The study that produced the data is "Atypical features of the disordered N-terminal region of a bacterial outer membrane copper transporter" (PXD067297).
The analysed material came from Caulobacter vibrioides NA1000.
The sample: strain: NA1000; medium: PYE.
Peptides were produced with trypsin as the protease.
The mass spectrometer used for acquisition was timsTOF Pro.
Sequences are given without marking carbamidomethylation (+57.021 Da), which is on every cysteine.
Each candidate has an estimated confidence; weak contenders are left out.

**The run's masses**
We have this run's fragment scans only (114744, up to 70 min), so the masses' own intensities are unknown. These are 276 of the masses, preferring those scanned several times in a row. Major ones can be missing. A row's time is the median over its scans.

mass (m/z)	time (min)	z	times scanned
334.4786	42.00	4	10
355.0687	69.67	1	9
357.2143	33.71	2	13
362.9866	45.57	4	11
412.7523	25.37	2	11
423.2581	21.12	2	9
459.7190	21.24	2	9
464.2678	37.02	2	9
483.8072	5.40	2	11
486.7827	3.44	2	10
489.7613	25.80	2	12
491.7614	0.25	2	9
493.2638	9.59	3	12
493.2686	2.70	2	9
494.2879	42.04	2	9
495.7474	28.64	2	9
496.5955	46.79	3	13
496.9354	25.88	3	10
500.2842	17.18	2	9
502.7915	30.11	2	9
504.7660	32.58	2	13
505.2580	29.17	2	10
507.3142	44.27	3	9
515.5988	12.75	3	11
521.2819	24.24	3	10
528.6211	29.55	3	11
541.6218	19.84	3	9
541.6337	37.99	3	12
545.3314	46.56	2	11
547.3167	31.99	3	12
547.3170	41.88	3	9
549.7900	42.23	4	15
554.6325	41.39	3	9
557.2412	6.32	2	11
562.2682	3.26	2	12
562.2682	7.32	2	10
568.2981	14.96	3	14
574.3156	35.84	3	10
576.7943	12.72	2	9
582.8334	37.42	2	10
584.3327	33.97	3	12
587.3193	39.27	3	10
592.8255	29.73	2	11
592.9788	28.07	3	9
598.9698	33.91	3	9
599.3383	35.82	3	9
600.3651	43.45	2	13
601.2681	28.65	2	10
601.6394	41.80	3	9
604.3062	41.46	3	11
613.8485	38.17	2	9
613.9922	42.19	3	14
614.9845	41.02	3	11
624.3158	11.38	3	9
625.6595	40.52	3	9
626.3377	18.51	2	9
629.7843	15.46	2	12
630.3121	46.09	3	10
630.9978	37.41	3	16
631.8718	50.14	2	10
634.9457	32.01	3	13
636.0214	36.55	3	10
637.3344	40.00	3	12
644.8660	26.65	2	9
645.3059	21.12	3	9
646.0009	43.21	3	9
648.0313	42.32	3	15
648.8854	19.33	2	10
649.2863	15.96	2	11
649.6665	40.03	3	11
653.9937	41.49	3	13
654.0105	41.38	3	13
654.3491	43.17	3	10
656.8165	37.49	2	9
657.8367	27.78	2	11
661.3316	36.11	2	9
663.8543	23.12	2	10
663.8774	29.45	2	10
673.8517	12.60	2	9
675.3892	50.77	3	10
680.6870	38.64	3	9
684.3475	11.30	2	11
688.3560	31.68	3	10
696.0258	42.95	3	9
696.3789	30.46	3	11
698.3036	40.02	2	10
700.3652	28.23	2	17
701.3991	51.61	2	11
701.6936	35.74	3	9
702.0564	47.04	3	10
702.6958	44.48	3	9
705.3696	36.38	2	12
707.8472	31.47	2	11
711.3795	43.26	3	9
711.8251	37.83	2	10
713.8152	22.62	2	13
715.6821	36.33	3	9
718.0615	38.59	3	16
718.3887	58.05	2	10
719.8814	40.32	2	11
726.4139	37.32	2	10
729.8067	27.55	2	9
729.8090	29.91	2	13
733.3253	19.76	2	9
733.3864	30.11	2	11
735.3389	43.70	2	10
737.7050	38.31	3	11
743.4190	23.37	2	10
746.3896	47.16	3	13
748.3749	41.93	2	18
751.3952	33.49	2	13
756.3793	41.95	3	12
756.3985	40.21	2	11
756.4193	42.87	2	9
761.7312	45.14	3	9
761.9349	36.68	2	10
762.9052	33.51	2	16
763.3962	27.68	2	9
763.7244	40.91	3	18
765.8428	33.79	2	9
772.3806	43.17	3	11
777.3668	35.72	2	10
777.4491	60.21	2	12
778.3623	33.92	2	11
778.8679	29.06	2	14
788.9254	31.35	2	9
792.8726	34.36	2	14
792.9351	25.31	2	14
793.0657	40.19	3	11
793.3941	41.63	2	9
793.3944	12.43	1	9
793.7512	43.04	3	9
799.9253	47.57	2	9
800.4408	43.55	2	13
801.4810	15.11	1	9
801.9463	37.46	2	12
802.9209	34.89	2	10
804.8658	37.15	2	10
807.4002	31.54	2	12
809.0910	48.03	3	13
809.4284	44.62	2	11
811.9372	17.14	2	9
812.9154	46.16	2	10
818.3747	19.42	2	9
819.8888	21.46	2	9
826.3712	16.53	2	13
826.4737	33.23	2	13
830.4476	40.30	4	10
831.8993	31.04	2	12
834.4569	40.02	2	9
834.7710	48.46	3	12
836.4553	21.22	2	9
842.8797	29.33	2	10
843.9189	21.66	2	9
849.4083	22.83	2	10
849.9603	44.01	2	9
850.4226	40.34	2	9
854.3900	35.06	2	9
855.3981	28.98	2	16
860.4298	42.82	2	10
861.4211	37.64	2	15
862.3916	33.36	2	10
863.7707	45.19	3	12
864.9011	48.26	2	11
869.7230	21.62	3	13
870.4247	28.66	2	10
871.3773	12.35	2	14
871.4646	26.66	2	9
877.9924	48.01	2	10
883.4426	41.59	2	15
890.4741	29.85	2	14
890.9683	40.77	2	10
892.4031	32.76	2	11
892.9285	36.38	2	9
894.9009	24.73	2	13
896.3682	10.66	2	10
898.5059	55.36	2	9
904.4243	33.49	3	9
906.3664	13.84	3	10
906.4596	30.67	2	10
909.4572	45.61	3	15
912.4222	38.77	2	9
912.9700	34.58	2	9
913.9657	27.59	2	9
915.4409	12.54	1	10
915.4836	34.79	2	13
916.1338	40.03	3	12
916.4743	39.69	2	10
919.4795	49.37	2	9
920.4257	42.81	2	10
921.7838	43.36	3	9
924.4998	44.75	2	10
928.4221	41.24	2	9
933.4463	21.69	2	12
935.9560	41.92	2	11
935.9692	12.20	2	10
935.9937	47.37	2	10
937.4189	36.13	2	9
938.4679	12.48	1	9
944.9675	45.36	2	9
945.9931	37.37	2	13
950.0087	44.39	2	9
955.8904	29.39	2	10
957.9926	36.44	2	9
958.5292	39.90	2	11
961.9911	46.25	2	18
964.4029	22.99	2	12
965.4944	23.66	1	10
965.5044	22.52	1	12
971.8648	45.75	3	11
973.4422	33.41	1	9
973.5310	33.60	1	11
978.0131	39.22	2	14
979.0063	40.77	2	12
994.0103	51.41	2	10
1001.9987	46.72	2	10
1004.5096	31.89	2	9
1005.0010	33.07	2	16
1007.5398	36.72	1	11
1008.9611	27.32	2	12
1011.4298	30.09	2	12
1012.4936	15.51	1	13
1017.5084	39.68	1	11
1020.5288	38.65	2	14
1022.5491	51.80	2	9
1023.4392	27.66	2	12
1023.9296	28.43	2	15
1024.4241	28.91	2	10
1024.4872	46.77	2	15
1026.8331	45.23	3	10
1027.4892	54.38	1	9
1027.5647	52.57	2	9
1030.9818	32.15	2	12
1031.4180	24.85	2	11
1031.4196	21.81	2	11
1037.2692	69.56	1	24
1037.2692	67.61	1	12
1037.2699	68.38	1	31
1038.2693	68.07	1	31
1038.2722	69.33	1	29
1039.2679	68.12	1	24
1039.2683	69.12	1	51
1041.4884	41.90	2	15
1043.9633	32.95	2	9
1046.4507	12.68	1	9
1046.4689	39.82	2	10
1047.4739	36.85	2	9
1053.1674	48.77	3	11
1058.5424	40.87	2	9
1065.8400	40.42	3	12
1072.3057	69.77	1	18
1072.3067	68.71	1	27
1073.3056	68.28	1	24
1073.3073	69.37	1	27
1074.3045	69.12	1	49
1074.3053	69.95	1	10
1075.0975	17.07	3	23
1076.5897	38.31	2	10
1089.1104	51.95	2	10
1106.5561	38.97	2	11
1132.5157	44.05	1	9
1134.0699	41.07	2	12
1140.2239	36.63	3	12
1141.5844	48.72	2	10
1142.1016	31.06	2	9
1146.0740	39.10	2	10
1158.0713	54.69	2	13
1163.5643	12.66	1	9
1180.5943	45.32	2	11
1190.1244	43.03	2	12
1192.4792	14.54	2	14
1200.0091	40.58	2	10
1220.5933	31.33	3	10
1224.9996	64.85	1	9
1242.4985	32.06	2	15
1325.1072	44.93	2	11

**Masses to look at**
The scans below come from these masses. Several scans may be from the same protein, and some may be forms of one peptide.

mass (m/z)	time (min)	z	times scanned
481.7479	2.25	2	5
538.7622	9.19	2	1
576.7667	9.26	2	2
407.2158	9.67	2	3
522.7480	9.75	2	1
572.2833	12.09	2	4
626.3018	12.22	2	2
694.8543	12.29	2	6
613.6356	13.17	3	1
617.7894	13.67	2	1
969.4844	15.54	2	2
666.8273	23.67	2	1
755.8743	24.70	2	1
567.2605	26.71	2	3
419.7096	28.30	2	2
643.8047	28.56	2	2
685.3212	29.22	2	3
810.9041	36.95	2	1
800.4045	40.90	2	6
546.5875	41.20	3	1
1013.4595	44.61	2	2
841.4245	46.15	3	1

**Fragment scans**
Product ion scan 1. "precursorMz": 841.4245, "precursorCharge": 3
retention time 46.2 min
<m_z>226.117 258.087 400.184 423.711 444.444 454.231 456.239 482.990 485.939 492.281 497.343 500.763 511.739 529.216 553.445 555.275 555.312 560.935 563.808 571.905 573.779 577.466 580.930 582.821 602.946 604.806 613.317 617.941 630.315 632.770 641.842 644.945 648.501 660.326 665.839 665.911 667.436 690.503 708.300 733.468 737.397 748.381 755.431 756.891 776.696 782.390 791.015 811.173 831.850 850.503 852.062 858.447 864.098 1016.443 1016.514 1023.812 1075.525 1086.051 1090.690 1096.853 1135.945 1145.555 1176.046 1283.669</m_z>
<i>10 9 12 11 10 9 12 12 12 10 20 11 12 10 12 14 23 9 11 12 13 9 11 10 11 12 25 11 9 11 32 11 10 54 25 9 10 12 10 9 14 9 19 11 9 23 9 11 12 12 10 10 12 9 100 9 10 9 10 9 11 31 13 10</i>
Best hit: KGVLVSNSDGETAAYALWNLEER
Confidence in the match: 60%
Identified fragments: y6^2+ 423.711 | b5 497.343 | y5 660.326 | b16^2+ 782.390

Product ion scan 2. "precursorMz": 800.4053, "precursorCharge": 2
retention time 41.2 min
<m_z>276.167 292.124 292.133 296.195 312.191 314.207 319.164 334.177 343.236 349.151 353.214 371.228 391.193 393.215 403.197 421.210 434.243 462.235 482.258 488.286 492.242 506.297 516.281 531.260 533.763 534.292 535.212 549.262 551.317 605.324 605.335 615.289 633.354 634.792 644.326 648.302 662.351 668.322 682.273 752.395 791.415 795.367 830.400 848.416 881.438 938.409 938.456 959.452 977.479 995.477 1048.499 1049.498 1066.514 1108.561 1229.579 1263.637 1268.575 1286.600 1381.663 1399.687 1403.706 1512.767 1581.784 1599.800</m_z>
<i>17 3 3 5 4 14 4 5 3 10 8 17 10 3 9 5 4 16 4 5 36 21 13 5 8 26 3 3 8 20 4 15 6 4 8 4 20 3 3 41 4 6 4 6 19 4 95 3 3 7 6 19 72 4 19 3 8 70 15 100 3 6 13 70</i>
Best hit: SLIGYQGEFLTDTR
Confidence in the match: 99%
Identified fragments: y2 276.167 | b3-H2O 296.195 | b3 314.207 | int IGY 334.177 | a4 343.236 | int GYQ 349.151 | b4-H2O 353.214 | b4 371.228 | y3 391.193 | int IGYQ 462.235 | y4 492.242 | a5 506.297 | b5-H2O 516.281 | y9^2+ 533.763 | b5 534.292 | y5 605.324 | y10^2+ 615.289 | y11-H2O^2+ 634.792 | b6 662.351 | y6 752.395 | b8-H2O 830.400 | b8 848.416 | y7 881.438 | y8 938.456 | b9-H2O 977.479 | b9 995.477 | y9-H2O 1048.499 | y9-NH3 1049.498 | y9 1066.514 | b10 1108.561 | y10 1229.579 | y11 1286.600 | y12-H2O 1381.663 | y12 1399.687 | y13 1512.767 | parent 1599.800

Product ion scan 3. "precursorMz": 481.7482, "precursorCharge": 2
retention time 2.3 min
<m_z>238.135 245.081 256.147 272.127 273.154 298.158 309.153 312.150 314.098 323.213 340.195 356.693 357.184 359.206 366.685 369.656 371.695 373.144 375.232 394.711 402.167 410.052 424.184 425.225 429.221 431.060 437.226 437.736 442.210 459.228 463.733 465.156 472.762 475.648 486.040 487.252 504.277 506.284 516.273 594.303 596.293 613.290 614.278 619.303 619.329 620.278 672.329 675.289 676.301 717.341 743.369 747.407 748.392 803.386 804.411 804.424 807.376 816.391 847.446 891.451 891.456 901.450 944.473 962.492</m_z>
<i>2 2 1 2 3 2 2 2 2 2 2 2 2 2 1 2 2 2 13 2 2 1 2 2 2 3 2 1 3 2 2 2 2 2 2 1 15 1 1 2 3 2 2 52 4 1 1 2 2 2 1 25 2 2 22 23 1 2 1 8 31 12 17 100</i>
Best hit: ASGKDESIR
Confidence in the match: 99%
Identified fragments: int SGK 273.154 | y3 375.232 | y8-H2O^2+ 437.226 | b5 459.228 | y4-NH3 487.252 | y4 504.277 | y5 619.303 | b7 675.289 | y6 747.407 | y7 804.424 | y8 891.451 | parent 962.492

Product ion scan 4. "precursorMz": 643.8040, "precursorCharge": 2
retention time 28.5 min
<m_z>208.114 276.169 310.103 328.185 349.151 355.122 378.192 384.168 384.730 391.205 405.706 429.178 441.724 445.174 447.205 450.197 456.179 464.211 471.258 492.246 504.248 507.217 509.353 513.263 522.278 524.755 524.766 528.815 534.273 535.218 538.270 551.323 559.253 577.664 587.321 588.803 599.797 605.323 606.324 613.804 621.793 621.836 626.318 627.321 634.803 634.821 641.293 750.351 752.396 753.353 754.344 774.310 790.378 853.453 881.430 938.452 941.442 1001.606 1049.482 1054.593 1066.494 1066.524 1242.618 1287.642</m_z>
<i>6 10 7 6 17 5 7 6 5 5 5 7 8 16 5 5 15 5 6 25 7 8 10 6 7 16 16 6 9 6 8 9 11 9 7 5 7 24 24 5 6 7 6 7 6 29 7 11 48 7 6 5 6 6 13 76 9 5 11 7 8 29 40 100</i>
Relative to scan 2, the neutral mass is about 313.20 Da lighter. The peaks in common include scan 2's y2, y4, y5, y6, y7, y8 and y9. Shifted by that mass: that scan's b6 to 349.151 (b3 here), b8 to 535.218 (b5 here).
Best hit: GYQGEFLTDTR
Confidence in the match: 99%
Identified fragments: y2 276.169 | b3 349.151 | y4 492.246 | y9-H2O^2+ 524.755 | b5 535.218 | y5-H2O 587.321 | y5 605.323 | parent-H2O^2+ 634.803 | y6 752.396 | y7 881.430 | y8 938.452 | y9-NH3 1049.482 | y9 1066.524

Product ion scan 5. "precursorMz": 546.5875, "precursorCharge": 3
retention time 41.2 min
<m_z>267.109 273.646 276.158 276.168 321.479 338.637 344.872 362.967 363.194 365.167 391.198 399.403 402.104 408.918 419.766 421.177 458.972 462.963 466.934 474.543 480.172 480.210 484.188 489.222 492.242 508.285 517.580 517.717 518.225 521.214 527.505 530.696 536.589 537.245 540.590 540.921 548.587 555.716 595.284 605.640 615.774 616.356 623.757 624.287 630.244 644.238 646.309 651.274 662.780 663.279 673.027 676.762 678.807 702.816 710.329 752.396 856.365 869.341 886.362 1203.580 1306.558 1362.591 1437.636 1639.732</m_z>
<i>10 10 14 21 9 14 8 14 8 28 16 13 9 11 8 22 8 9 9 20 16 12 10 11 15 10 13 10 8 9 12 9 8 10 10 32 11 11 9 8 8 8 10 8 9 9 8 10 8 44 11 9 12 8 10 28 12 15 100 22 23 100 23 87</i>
Best hit: SLIGYQGEFLTDTR, carrying a calcium ion in place of two protons (+37.947 Da) at an undetermined site
Confidence in the match: 40%
Identified fragments: y2 276.168 | y3 391.198 | y4 492.242 | y13^3+ 517.580 | parent-H2O^3+ 540.590 | y11^2+ 662.780 | y6 752.396 | b8-NH3 869.341 | b8 886.362 | b12 1362.591 | y12 1437.636

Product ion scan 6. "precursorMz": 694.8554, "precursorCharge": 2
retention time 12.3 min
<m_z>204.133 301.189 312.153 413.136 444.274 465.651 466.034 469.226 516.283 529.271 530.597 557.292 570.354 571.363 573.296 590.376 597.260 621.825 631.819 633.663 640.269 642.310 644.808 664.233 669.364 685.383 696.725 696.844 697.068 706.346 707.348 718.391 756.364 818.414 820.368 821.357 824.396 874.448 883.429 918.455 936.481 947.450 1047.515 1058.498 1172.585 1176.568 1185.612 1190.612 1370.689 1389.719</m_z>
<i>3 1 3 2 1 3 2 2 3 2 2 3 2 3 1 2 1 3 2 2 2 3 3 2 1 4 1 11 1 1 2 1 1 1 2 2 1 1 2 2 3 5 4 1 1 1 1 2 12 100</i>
Best hit: KAELKDMGPSGAGK
Confidence in the match: 90%
Identified fragments: y2 204.133 | a3 301.189 | b3-NH3 312.153 | y6 516.283 | b10^2+ 529.271 | b5 570.354 | y7 573.296 | b6 685.383 | y10 947.450 | y12-NH3 1172.585 | b12 1185.612

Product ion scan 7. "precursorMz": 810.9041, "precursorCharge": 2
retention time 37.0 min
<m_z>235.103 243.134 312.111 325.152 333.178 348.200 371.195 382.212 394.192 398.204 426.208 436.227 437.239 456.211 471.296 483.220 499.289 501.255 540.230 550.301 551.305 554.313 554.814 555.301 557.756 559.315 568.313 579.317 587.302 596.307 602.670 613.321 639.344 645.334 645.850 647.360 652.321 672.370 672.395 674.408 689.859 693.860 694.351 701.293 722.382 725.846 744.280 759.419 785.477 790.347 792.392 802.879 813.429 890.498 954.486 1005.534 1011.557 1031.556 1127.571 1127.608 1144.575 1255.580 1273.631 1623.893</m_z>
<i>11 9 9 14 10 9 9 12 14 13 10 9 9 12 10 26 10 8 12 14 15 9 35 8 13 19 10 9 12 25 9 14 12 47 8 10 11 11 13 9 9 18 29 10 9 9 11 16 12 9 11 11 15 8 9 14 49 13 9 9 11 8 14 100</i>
Best hit: AYIEDDELVEVTPK
Confidence in the match: 90%
Identified fragments: y6 672.395 | y12^2+ 693.860 | y7 785.477 | y10 1144.575 | y11 1273.631

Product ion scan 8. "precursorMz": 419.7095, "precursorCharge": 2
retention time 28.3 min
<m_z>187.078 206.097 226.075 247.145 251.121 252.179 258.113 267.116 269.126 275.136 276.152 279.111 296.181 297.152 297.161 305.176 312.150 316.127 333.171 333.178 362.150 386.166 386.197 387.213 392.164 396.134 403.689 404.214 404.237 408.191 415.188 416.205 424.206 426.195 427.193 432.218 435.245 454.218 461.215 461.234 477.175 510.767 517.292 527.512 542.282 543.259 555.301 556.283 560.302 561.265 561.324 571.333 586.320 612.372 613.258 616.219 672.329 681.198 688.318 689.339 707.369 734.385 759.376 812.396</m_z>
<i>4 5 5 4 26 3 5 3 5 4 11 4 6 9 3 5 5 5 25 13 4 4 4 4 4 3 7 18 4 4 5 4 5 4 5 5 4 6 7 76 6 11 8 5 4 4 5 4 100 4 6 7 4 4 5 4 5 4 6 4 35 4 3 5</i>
Best hit: MFVGAGEK
Confidence in the match: 99%
Identified fragments: int FV 247.145 | a2 251.121 | y2 276.152 | b2 279.111 | y3 333.178 | y4-H2O 386.197 | y4 404.214 | y5 461.234 | y6 560.302 | y7 707.369

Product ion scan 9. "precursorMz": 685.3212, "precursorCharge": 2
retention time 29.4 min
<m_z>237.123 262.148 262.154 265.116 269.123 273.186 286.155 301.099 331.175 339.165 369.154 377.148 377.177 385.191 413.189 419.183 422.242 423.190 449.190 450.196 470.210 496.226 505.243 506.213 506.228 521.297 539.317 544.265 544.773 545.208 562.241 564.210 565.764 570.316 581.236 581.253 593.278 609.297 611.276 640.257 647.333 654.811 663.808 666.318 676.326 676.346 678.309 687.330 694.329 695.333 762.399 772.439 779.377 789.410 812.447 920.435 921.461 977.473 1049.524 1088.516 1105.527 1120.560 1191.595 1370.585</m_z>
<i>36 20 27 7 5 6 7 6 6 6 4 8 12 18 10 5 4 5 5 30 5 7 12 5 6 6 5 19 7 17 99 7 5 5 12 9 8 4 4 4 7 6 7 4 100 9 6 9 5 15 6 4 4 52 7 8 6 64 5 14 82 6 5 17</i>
Best hit: TYQGMIIGEN[+0.9840]SR
Confidence in the match: 98%
Identified fragments: a2 237.123 | y2 262.154 | b2 265.116 | y3 377.177 | b4 450.196 | y4 506.213 | y10-H2O^2+ 544.265 | b5-NH3 564.210 | b5 581.236 | y6 676.326 | b6 694.329 | y7 789.410 | y8 920.435 | y9 977.473 | y10-NH3 1088.516 | y10 1105.527

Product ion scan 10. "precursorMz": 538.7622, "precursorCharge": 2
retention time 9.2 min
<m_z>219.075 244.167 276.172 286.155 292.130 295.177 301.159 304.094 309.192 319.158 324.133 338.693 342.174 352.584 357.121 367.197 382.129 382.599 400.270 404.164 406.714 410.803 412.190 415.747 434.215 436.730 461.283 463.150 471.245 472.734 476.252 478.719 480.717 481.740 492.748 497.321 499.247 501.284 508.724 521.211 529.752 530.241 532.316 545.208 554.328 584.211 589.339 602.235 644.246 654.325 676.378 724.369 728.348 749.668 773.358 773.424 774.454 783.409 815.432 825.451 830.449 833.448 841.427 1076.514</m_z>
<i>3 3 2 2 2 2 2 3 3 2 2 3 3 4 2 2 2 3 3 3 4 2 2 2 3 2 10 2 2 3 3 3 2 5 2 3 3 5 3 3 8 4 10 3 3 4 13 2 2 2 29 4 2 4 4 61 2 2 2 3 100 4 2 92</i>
Best hit: DMGPSGAGKTR
Confidence in the match: 99%
Identified fragments: y2 276.172 | y6^2+ 295.177 | b3 304.094 | y7^2+ 338.693 | y9-H2O^2+ 406.714 | y4 461.283 | y10-NH3^2+ 472.734 | parent-H2O^2+ 529.752 | parent-NH3^2+ 530.241 | y5 532.316 | b6 545.208 | y6 589.339 | y7 676.378 | y8 773.424 | y9 830.449 | parent 1076.514

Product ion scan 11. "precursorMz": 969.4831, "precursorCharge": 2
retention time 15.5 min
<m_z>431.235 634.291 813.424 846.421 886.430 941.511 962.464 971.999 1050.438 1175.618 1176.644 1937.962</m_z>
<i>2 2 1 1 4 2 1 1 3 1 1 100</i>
Best hit: VFSHYEPHKGPIDQQR
Confidence in the match: 90%
Identified fragments: y3 431.235 | b5 634.291 | y7 813.424 | y14^2+ 846.421 | y8 941.511 | y10 1175.618 | parent 1937.962

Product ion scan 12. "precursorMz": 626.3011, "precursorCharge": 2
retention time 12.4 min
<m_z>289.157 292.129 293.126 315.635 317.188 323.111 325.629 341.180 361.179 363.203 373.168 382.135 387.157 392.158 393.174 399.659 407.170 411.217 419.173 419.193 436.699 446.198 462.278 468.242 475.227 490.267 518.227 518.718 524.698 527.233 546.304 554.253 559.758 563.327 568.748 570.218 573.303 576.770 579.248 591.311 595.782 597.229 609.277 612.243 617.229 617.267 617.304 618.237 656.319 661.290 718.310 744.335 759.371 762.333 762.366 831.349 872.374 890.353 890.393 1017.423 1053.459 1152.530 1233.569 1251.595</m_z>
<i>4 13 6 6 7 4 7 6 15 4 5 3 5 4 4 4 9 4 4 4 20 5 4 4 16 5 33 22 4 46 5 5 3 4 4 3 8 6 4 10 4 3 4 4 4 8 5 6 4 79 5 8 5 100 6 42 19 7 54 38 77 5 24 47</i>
Best hit: VVYQTGENGER
Confidence in the match: 99%
Identified fragments: int YQ 292.129 | y3 361.179 | int YQT 393.174 | y8-H2O^2+ 436.699 | y4 475.227 | b4 490.267 | y9-H2O^2+ 518.227 | y9-NH3^2+ 518.718 | y9^2+ 527.233 | b5-H2O 573.303 | y10^2+ 576.770 | b5 591.311 | parent-H2O^2+ 617.304 | y6 661.290 | y7-H2O 744.335 | b7-H2O 759.371 | y7 762.333 | y8-H2O 872.374 | y8 890.393 | y9 1053.459 | y10 1152.530 | parent 1251.595

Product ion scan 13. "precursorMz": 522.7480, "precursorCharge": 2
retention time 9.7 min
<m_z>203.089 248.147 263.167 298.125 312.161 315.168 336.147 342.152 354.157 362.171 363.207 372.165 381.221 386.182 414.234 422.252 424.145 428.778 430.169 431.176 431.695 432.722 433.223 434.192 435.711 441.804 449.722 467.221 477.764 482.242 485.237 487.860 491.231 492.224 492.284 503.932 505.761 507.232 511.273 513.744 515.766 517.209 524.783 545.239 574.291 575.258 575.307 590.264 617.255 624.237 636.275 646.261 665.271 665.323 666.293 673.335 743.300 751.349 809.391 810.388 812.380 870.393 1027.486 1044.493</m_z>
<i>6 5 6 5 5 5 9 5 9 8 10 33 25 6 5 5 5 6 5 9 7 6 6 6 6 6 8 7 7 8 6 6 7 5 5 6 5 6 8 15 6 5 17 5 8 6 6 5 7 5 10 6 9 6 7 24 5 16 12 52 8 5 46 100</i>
Best hit: none found

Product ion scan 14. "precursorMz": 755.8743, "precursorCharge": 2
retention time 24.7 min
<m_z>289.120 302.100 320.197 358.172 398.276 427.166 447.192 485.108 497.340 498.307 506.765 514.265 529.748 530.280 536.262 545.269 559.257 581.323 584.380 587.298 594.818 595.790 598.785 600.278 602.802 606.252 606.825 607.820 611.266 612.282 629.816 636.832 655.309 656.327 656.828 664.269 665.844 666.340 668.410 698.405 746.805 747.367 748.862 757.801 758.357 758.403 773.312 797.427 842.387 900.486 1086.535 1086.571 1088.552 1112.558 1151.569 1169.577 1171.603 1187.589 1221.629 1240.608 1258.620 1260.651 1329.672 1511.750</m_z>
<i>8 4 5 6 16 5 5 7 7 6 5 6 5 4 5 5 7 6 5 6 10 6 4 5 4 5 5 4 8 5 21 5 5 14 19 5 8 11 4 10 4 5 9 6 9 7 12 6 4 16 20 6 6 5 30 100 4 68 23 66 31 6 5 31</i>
Best hit: KGVLVSNSDGETAAY
Confidence in the match: 99%
Identified fragments: int DGE 302.100 | b4 398.276 | b5 497.340 | b6 584.380 | y6 611.266 | b13^2+ 629.816 | b14-H2O^2+ 656.327 | b14-NH3^2+ 656.828 | parent-NH3^2+ 747.367 | b9 900.486 | b11 1086.535 | b12-H2O 1169.577 | b12 1187.589 | b13-H2O 1240.608 | b13 1258.620 | b14 1329.672

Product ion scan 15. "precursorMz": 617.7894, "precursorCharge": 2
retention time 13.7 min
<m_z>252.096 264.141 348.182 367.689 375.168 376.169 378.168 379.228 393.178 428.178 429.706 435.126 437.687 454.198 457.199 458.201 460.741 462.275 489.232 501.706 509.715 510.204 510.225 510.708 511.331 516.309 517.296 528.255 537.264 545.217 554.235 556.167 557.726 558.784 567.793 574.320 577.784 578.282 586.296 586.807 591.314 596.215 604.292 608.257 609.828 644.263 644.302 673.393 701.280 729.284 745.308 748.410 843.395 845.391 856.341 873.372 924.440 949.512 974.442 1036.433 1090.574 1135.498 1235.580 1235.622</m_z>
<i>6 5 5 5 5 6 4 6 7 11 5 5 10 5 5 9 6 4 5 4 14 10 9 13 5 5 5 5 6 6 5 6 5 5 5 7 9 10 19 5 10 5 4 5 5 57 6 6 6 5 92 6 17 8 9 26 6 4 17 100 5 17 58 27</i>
Against scan 12, this peptide measures about 17.02 Da lighter. Recurring here: that scan's b5. Moved by the same mass: scan 12's y4 to 458.201, y6 to 644.263, y7 to 745.308, y8 to 873.372, y9 to 1036.433.
Best hit: VVYQTGEN[-17.0265]GER
Confidence in the match: 70%
Identified fragments: int YQT-H2O 375.168 | int YQT 393.178 | y8-H2O^2+ 428.178 | y4 458.201 | y9-H2O^2+ 509.715 | y9-NH3^2+ 510.204 | b5 591.314 | y6 644.263 | y7 745.308 | y8-NH3 856.341 | y8 873.372 | y9 1036.433 | y10 1135.498

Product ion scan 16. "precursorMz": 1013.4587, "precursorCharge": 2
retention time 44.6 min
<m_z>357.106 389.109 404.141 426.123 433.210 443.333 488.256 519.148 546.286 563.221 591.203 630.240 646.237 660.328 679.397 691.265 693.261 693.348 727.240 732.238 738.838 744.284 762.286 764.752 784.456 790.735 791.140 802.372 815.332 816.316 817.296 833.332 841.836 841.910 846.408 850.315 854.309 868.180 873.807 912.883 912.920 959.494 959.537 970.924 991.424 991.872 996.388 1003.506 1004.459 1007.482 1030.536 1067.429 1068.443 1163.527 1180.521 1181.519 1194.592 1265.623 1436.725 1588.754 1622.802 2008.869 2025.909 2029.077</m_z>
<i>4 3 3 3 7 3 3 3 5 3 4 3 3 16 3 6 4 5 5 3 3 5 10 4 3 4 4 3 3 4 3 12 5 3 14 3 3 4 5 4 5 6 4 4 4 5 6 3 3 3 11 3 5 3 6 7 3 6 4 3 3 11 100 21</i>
Best hit: SNSDGETAAYALWNLEER
Confidence in the match: 99%
Identified fragments: b4 404.141 | y3 433.210 | y4 546.286 | y5 660.328 | b7 691.265 | b8-H2O 744.284 | b8 762.286 | b9-H2O 815.332 | b9-NH3 816.316 | b9 833.332 | y6 846.408 | y16^2+ 912.920 | y7 959.494 | b10 996.388 | parent-H2O^2+ 1004.459 | y8 1030.536 | b11 1067.429 | b12 1180.521 | b12 M+1 1181.519 | y12 1436.725 | y14 1622.802 | parent 2025.909

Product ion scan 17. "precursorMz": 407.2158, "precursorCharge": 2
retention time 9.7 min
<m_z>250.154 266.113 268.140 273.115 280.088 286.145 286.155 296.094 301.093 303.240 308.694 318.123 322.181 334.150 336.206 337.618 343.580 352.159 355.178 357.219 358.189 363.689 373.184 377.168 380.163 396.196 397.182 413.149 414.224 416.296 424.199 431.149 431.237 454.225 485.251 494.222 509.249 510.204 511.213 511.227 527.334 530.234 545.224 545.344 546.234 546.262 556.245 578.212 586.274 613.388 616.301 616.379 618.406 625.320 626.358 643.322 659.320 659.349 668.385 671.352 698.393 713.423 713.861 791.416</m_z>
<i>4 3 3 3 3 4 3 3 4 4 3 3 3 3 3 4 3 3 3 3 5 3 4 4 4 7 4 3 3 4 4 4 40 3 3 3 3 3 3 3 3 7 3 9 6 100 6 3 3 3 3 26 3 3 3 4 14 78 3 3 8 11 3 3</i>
Best hit: GPIDQQR
Confidence in the match: 80%
Identified fragments: b3-H2O 250.154 | y2-NH3 286.155 | y3 431.237 | b5-NH3 494.222 | y4 546.262 | y5 659.349

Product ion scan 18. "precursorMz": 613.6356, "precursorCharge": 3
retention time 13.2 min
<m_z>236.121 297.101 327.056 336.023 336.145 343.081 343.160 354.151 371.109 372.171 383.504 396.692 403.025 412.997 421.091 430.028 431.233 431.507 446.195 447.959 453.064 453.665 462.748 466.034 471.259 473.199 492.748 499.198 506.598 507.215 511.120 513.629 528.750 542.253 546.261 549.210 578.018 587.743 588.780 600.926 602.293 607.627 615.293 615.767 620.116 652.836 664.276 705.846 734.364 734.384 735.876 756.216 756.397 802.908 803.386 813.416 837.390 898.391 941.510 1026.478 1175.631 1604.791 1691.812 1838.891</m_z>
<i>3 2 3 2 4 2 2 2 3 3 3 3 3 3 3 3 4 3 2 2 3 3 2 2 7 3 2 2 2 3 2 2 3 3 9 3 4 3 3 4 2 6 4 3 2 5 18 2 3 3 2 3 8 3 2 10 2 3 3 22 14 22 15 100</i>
Against scan 11, the neutral mass is about 99.07 Da lighter. Recurring here: that scan's y3, y7, y8 and y10.
Best hit: FSHYEPHKGPIDQQR
Confidence in the match: 99%
Identified fragments: b3-H2O 354.151 | b3 372.171 | y3 431.233 | y8-NH3^2+ 462.748 | y8^2+ 471.259 | b9^2+ 542.253 | y4 546.261 | parent-H2O^3+ 607.627 | y11^2+ 652.836 | b5 664.276 | y12^2+ 734.364 | y6 756.397 | y13^2+ 802.908 | y7 813.416 | b7 898.391 | y8 941.510 | b8 1026.478 | y10 1175.631 | y13 1604.791 | y14 1691.812 | parent 1838.891

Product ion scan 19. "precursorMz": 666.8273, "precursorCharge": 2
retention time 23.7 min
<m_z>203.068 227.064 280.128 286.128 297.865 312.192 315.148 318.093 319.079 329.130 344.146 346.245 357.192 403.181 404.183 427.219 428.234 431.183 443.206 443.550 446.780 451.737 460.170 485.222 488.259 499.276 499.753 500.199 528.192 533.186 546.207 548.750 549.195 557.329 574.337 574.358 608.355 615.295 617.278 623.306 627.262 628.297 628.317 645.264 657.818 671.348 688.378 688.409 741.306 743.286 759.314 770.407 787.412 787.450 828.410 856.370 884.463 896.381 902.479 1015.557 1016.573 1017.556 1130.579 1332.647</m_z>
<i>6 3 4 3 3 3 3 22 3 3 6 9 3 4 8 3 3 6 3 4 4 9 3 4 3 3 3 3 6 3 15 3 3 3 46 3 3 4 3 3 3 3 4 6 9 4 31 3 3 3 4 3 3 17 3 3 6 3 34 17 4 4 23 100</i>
Best hit: SDDLDVNPMKAK
Confidence in the match: 99%
Identified fragments: b2 203.068 | b3 318.093 | int DDL 344.146 | y3 346.245 | int PMK 357.192 | a4 403.181 | int PMKA 428.234 | b4 431.183 | y8^2+ 451.737 | y9-H2O^2+ 499.276 | b5-H2O 528.192 | b5 546.207 | y5 574.337 | a6 617.278 | y11^2+ 623.306 | b6-H2O 627.262 | b6 645.264 | parent-H2O^2+ 657.818 | y6-NH3 671.348 | y6 688.378 | b7-H2O 741.306 | b7 759.314 | y7 787.450 | b8 856.370 | y8-H2O 884.463 | y8 902.479 | y9 1015.557 | y10 1130.579 | parent 1332.647

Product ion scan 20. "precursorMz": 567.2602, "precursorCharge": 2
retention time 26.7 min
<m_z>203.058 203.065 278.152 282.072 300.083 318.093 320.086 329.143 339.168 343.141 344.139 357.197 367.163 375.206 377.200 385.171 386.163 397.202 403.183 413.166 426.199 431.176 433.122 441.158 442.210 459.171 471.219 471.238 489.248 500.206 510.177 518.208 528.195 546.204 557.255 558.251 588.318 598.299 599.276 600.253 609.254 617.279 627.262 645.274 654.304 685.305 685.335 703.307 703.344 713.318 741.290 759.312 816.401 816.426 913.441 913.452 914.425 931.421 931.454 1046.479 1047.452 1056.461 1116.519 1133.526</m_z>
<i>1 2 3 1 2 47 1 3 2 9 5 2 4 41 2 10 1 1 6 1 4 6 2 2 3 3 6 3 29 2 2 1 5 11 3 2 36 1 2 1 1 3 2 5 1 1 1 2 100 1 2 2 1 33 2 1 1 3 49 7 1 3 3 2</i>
Relative to scan 19, the neutral mass is about 199.13 Da lighter. Shared peaks include that scan's b2, b3, b4, b5, b6 and b7. Shifted by that mass: scan 19's y5 to 375.206 (y3 here), y6 to 489.248 (y4 here), y7 to 588.318 (y5 here), y8 to 703.344 (y6 here), y9 to 816.426 (y7 here).
Best hit: SDDLDVNPMK
Confidence in the match: 99%
Identified fragments: b2 203.065 | y2 278.152 | b3-H2O 300.083 | b3 318.093 | int DVN 329.143 | int NPM 343.141 | y3-H2O 357.197 | y3 375.206 | a4 403.183 | b4-H2O 413.166 | int DVNP 426.199 | b4 431.176 | int VNPM 442.210 | int DDLD 459.171 | y4-H2O 471.238 | y4 489.248 | a5 518.208 | b5-H2O 528.195 | b5 546.204 | parent-H2O^2+ 558.251 | y5 588.318 | a6 617.279 | b6-H2O 627.262 | b6 645.274 | y6-H2O 685.335 | y6 703.344 | b7 759.312 | y7 816.426 | y8-H2O 913.441 | y8-NH3 914.425 | y8 931.454 | y9 1046.479

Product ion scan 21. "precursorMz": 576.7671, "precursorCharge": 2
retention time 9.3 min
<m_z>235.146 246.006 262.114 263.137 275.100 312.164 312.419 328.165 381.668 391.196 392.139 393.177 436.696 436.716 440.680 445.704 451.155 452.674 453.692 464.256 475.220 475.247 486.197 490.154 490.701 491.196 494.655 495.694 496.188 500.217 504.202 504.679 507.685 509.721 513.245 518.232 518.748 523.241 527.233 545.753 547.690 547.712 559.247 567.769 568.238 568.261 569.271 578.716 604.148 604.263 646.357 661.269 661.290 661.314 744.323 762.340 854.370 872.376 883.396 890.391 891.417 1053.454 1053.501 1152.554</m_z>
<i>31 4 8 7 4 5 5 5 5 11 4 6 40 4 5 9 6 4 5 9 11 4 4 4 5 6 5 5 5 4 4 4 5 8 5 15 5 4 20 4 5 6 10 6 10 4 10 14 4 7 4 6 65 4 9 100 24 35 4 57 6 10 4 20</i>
Compared with scan 12, this peptide measures about 99.07 Da lighter. The peaks in common include scan 12's y4, y6, y7, y8, y9 and y9^2+. Moved by the same mass: scan 12's b4 to 391.196 (b3 here).
Best hit: VYQTGENGER
Confidence in the match: 99%
Identified fragments: a2 235.146 | b2 263.137 | y7^2+ 381.668 | b3 391.196 | int YQT 393.177 | y8-H2O^2+ 436.696 | y8^2+ 445.704 | y4 475.220 | y9-H2O^2+ 518.232 | y9^2+ 527.233 | parent-H2O^2+ 567.769 | parent-NH3^2+ 568.261 | y5 604.263 | b6-NH3 661.269 | y6 661.290 | y7-H2O 744.323 | y7 762.340 | y8-H2O 872.376 | y8 890.391 | y9 1053.454

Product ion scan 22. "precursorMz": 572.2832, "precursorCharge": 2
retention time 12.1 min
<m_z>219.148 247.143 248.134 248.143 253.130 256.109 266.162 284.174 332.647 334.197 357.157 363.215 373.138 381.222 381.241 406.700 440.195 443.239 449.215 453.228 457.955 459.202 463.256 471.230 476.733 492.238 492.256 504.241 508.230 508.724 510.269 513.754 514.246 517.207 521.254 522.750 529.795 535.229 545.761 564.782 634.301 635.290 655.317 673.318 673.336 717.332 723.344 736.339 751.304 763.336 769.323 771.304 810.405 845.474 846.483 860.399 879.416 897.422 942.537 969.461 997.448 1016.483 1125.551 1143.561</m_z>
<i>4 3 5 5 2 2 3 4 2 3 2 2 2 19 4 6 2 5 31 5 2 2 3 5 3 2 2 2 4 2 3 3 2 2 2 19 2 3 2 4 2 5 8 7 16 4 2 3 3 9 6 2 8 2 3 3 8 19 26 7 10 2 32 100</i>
Against scan 11, the neutral mass is about 794.40 Da lighter. The peaks in common include scan 11's b5. Moved by the same mass, divided by the ion's charge: scan 11's y10 to 381.222 (y3 here), y14^2+ to 449.215 (y7^2+ here).
Best hit: VFSHYEPHK
Confidence in the match: 99%
Identified fragments: a2 219.148 | b2 247.143 | y2-H2O 266.162 | y2 284.174 | y3-H2O 363.215 | y3 381.222 | a4 443.239 | y7^2+ 449.215 | b4-H2O 453.228 | b4 471.230 | y4-H2O 492.256 | y4 510.269 | int SHYE 517.207 | y8^2+ 522.750 | int FSHY 535.229 | b5 634.301 | y5-H2O 655.317 | y5 673.336 | b6 763.336 | y6 810.405 | b7 860.399 | y7-H2O 879.416 | y7 897.422 | a8 969.461 | b8 997.448 | parent 1143.561

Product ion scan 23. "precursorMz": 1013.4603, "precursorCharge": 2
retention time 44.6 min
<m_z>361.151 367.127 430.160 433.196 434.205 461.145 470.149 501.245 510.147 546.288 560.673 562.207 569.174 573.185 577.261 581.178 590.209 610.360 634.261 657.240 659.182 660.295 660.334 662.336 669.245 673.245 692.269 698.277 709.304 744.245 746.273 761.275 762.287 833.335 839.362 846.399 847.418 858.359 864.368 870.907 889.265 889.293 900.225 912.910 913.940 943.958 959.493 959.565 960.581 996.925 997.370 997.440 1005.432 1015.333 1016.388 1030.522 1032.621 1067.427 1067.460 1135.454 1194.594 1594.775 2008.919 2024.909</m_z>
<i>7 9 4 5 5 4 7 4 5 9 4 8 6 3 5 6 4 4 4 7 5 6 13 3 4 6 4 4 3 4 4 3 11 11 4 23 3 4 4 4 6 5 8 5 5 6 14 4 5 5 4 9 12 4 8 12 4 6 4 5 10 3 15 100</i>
The same precursor as scan 16 and at about the same time. Shared peaks include scan 16's b9, b11, y4, y5, y6, y7, y8 and y16^2+.
Best hit: SNSDGETAAYALWNLEER
Confidence in the match: 99%
Identified fragments: y3 433.196 | y4 546.288 | a6 562.207 | b6-NH3 573.185 | b6 590.209 | y5 660.334 | b7-H2O 673.245 | b8 762.287 | b9 833.335 | y6 846.399 | y16^2+ 912.910 | y7 959.493 | y8 1030.522 | b11 1067.427

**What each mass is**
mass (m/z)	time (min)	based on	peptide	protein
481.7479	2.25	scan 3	ASGKDESIR	bipA
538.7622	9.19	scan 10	DMGPSGAGKTR	bipA
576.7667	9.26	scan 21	VYQTGENGER	bipA
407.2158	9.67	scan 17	GPIDQQR (uncertain)	bipA, if the peptide is right
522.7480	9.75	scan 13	unlabelled	-
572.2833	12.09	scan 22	VFSHYEPHK	bipA
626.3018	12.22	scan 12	VVYQTGENGER	bipA
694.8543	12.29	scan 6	KAELKDMGPSGAGK	bipA
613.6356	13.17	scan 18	FSHYEPHKGPIDQQR	bipA
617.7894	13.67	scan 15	VVYQTGEN[-17.0265]GER (uncertain)	bipA, if the peptide is right
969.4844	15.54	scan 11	VFSHYEPHKGPIDQQR	bipA
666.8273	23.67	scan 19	SDDLDVNPMKAK	bipA
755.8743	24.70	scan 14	KGVLVSNSDGETAAY	bipA
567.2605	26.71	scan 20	SDDLDVNPMK	bipA
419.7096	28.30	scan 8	MFVGAGEK	bipA
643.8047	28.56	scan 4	GYQGEFLTDTR	bipA
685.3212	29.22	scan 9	TYQGMIIGEN[+0.9840]SR	bipA
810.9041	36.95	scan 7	AYIEDDELVEVTPK	bipA
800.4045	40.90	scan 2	SLIGYQGEFLTDTR	bipA
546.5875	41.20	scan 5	SLIGYQGEFLTDTR with a calcium ion in place of two protons (+37.947 Da) (unlocalised) (only a guess)	bipA, if the peptide is right
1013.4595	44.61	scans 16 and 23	SNSDGETAAYALWNLEER	bipA
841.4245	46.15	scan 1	KGVLVSNSDGETAAYALWNLEER (uncertain)	bipA, if the peptide is right

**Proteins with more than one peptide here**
- Scans 2, 3, 4, 6, 7, 8, 9, 10, 11, 12, 14, 16, 18, 19, 20, 21, 22 and 23: 17 peptides of Large ribosomal subunit assembly factor BipA (bipA, A0A0H3C6J8). These scans cover residues 393-403, 430-445, 454-467, 475-513, 516-547, 554-562 and 576-589 of its 610 residues. Scans 1, 5, 15 and 17 may belong here too.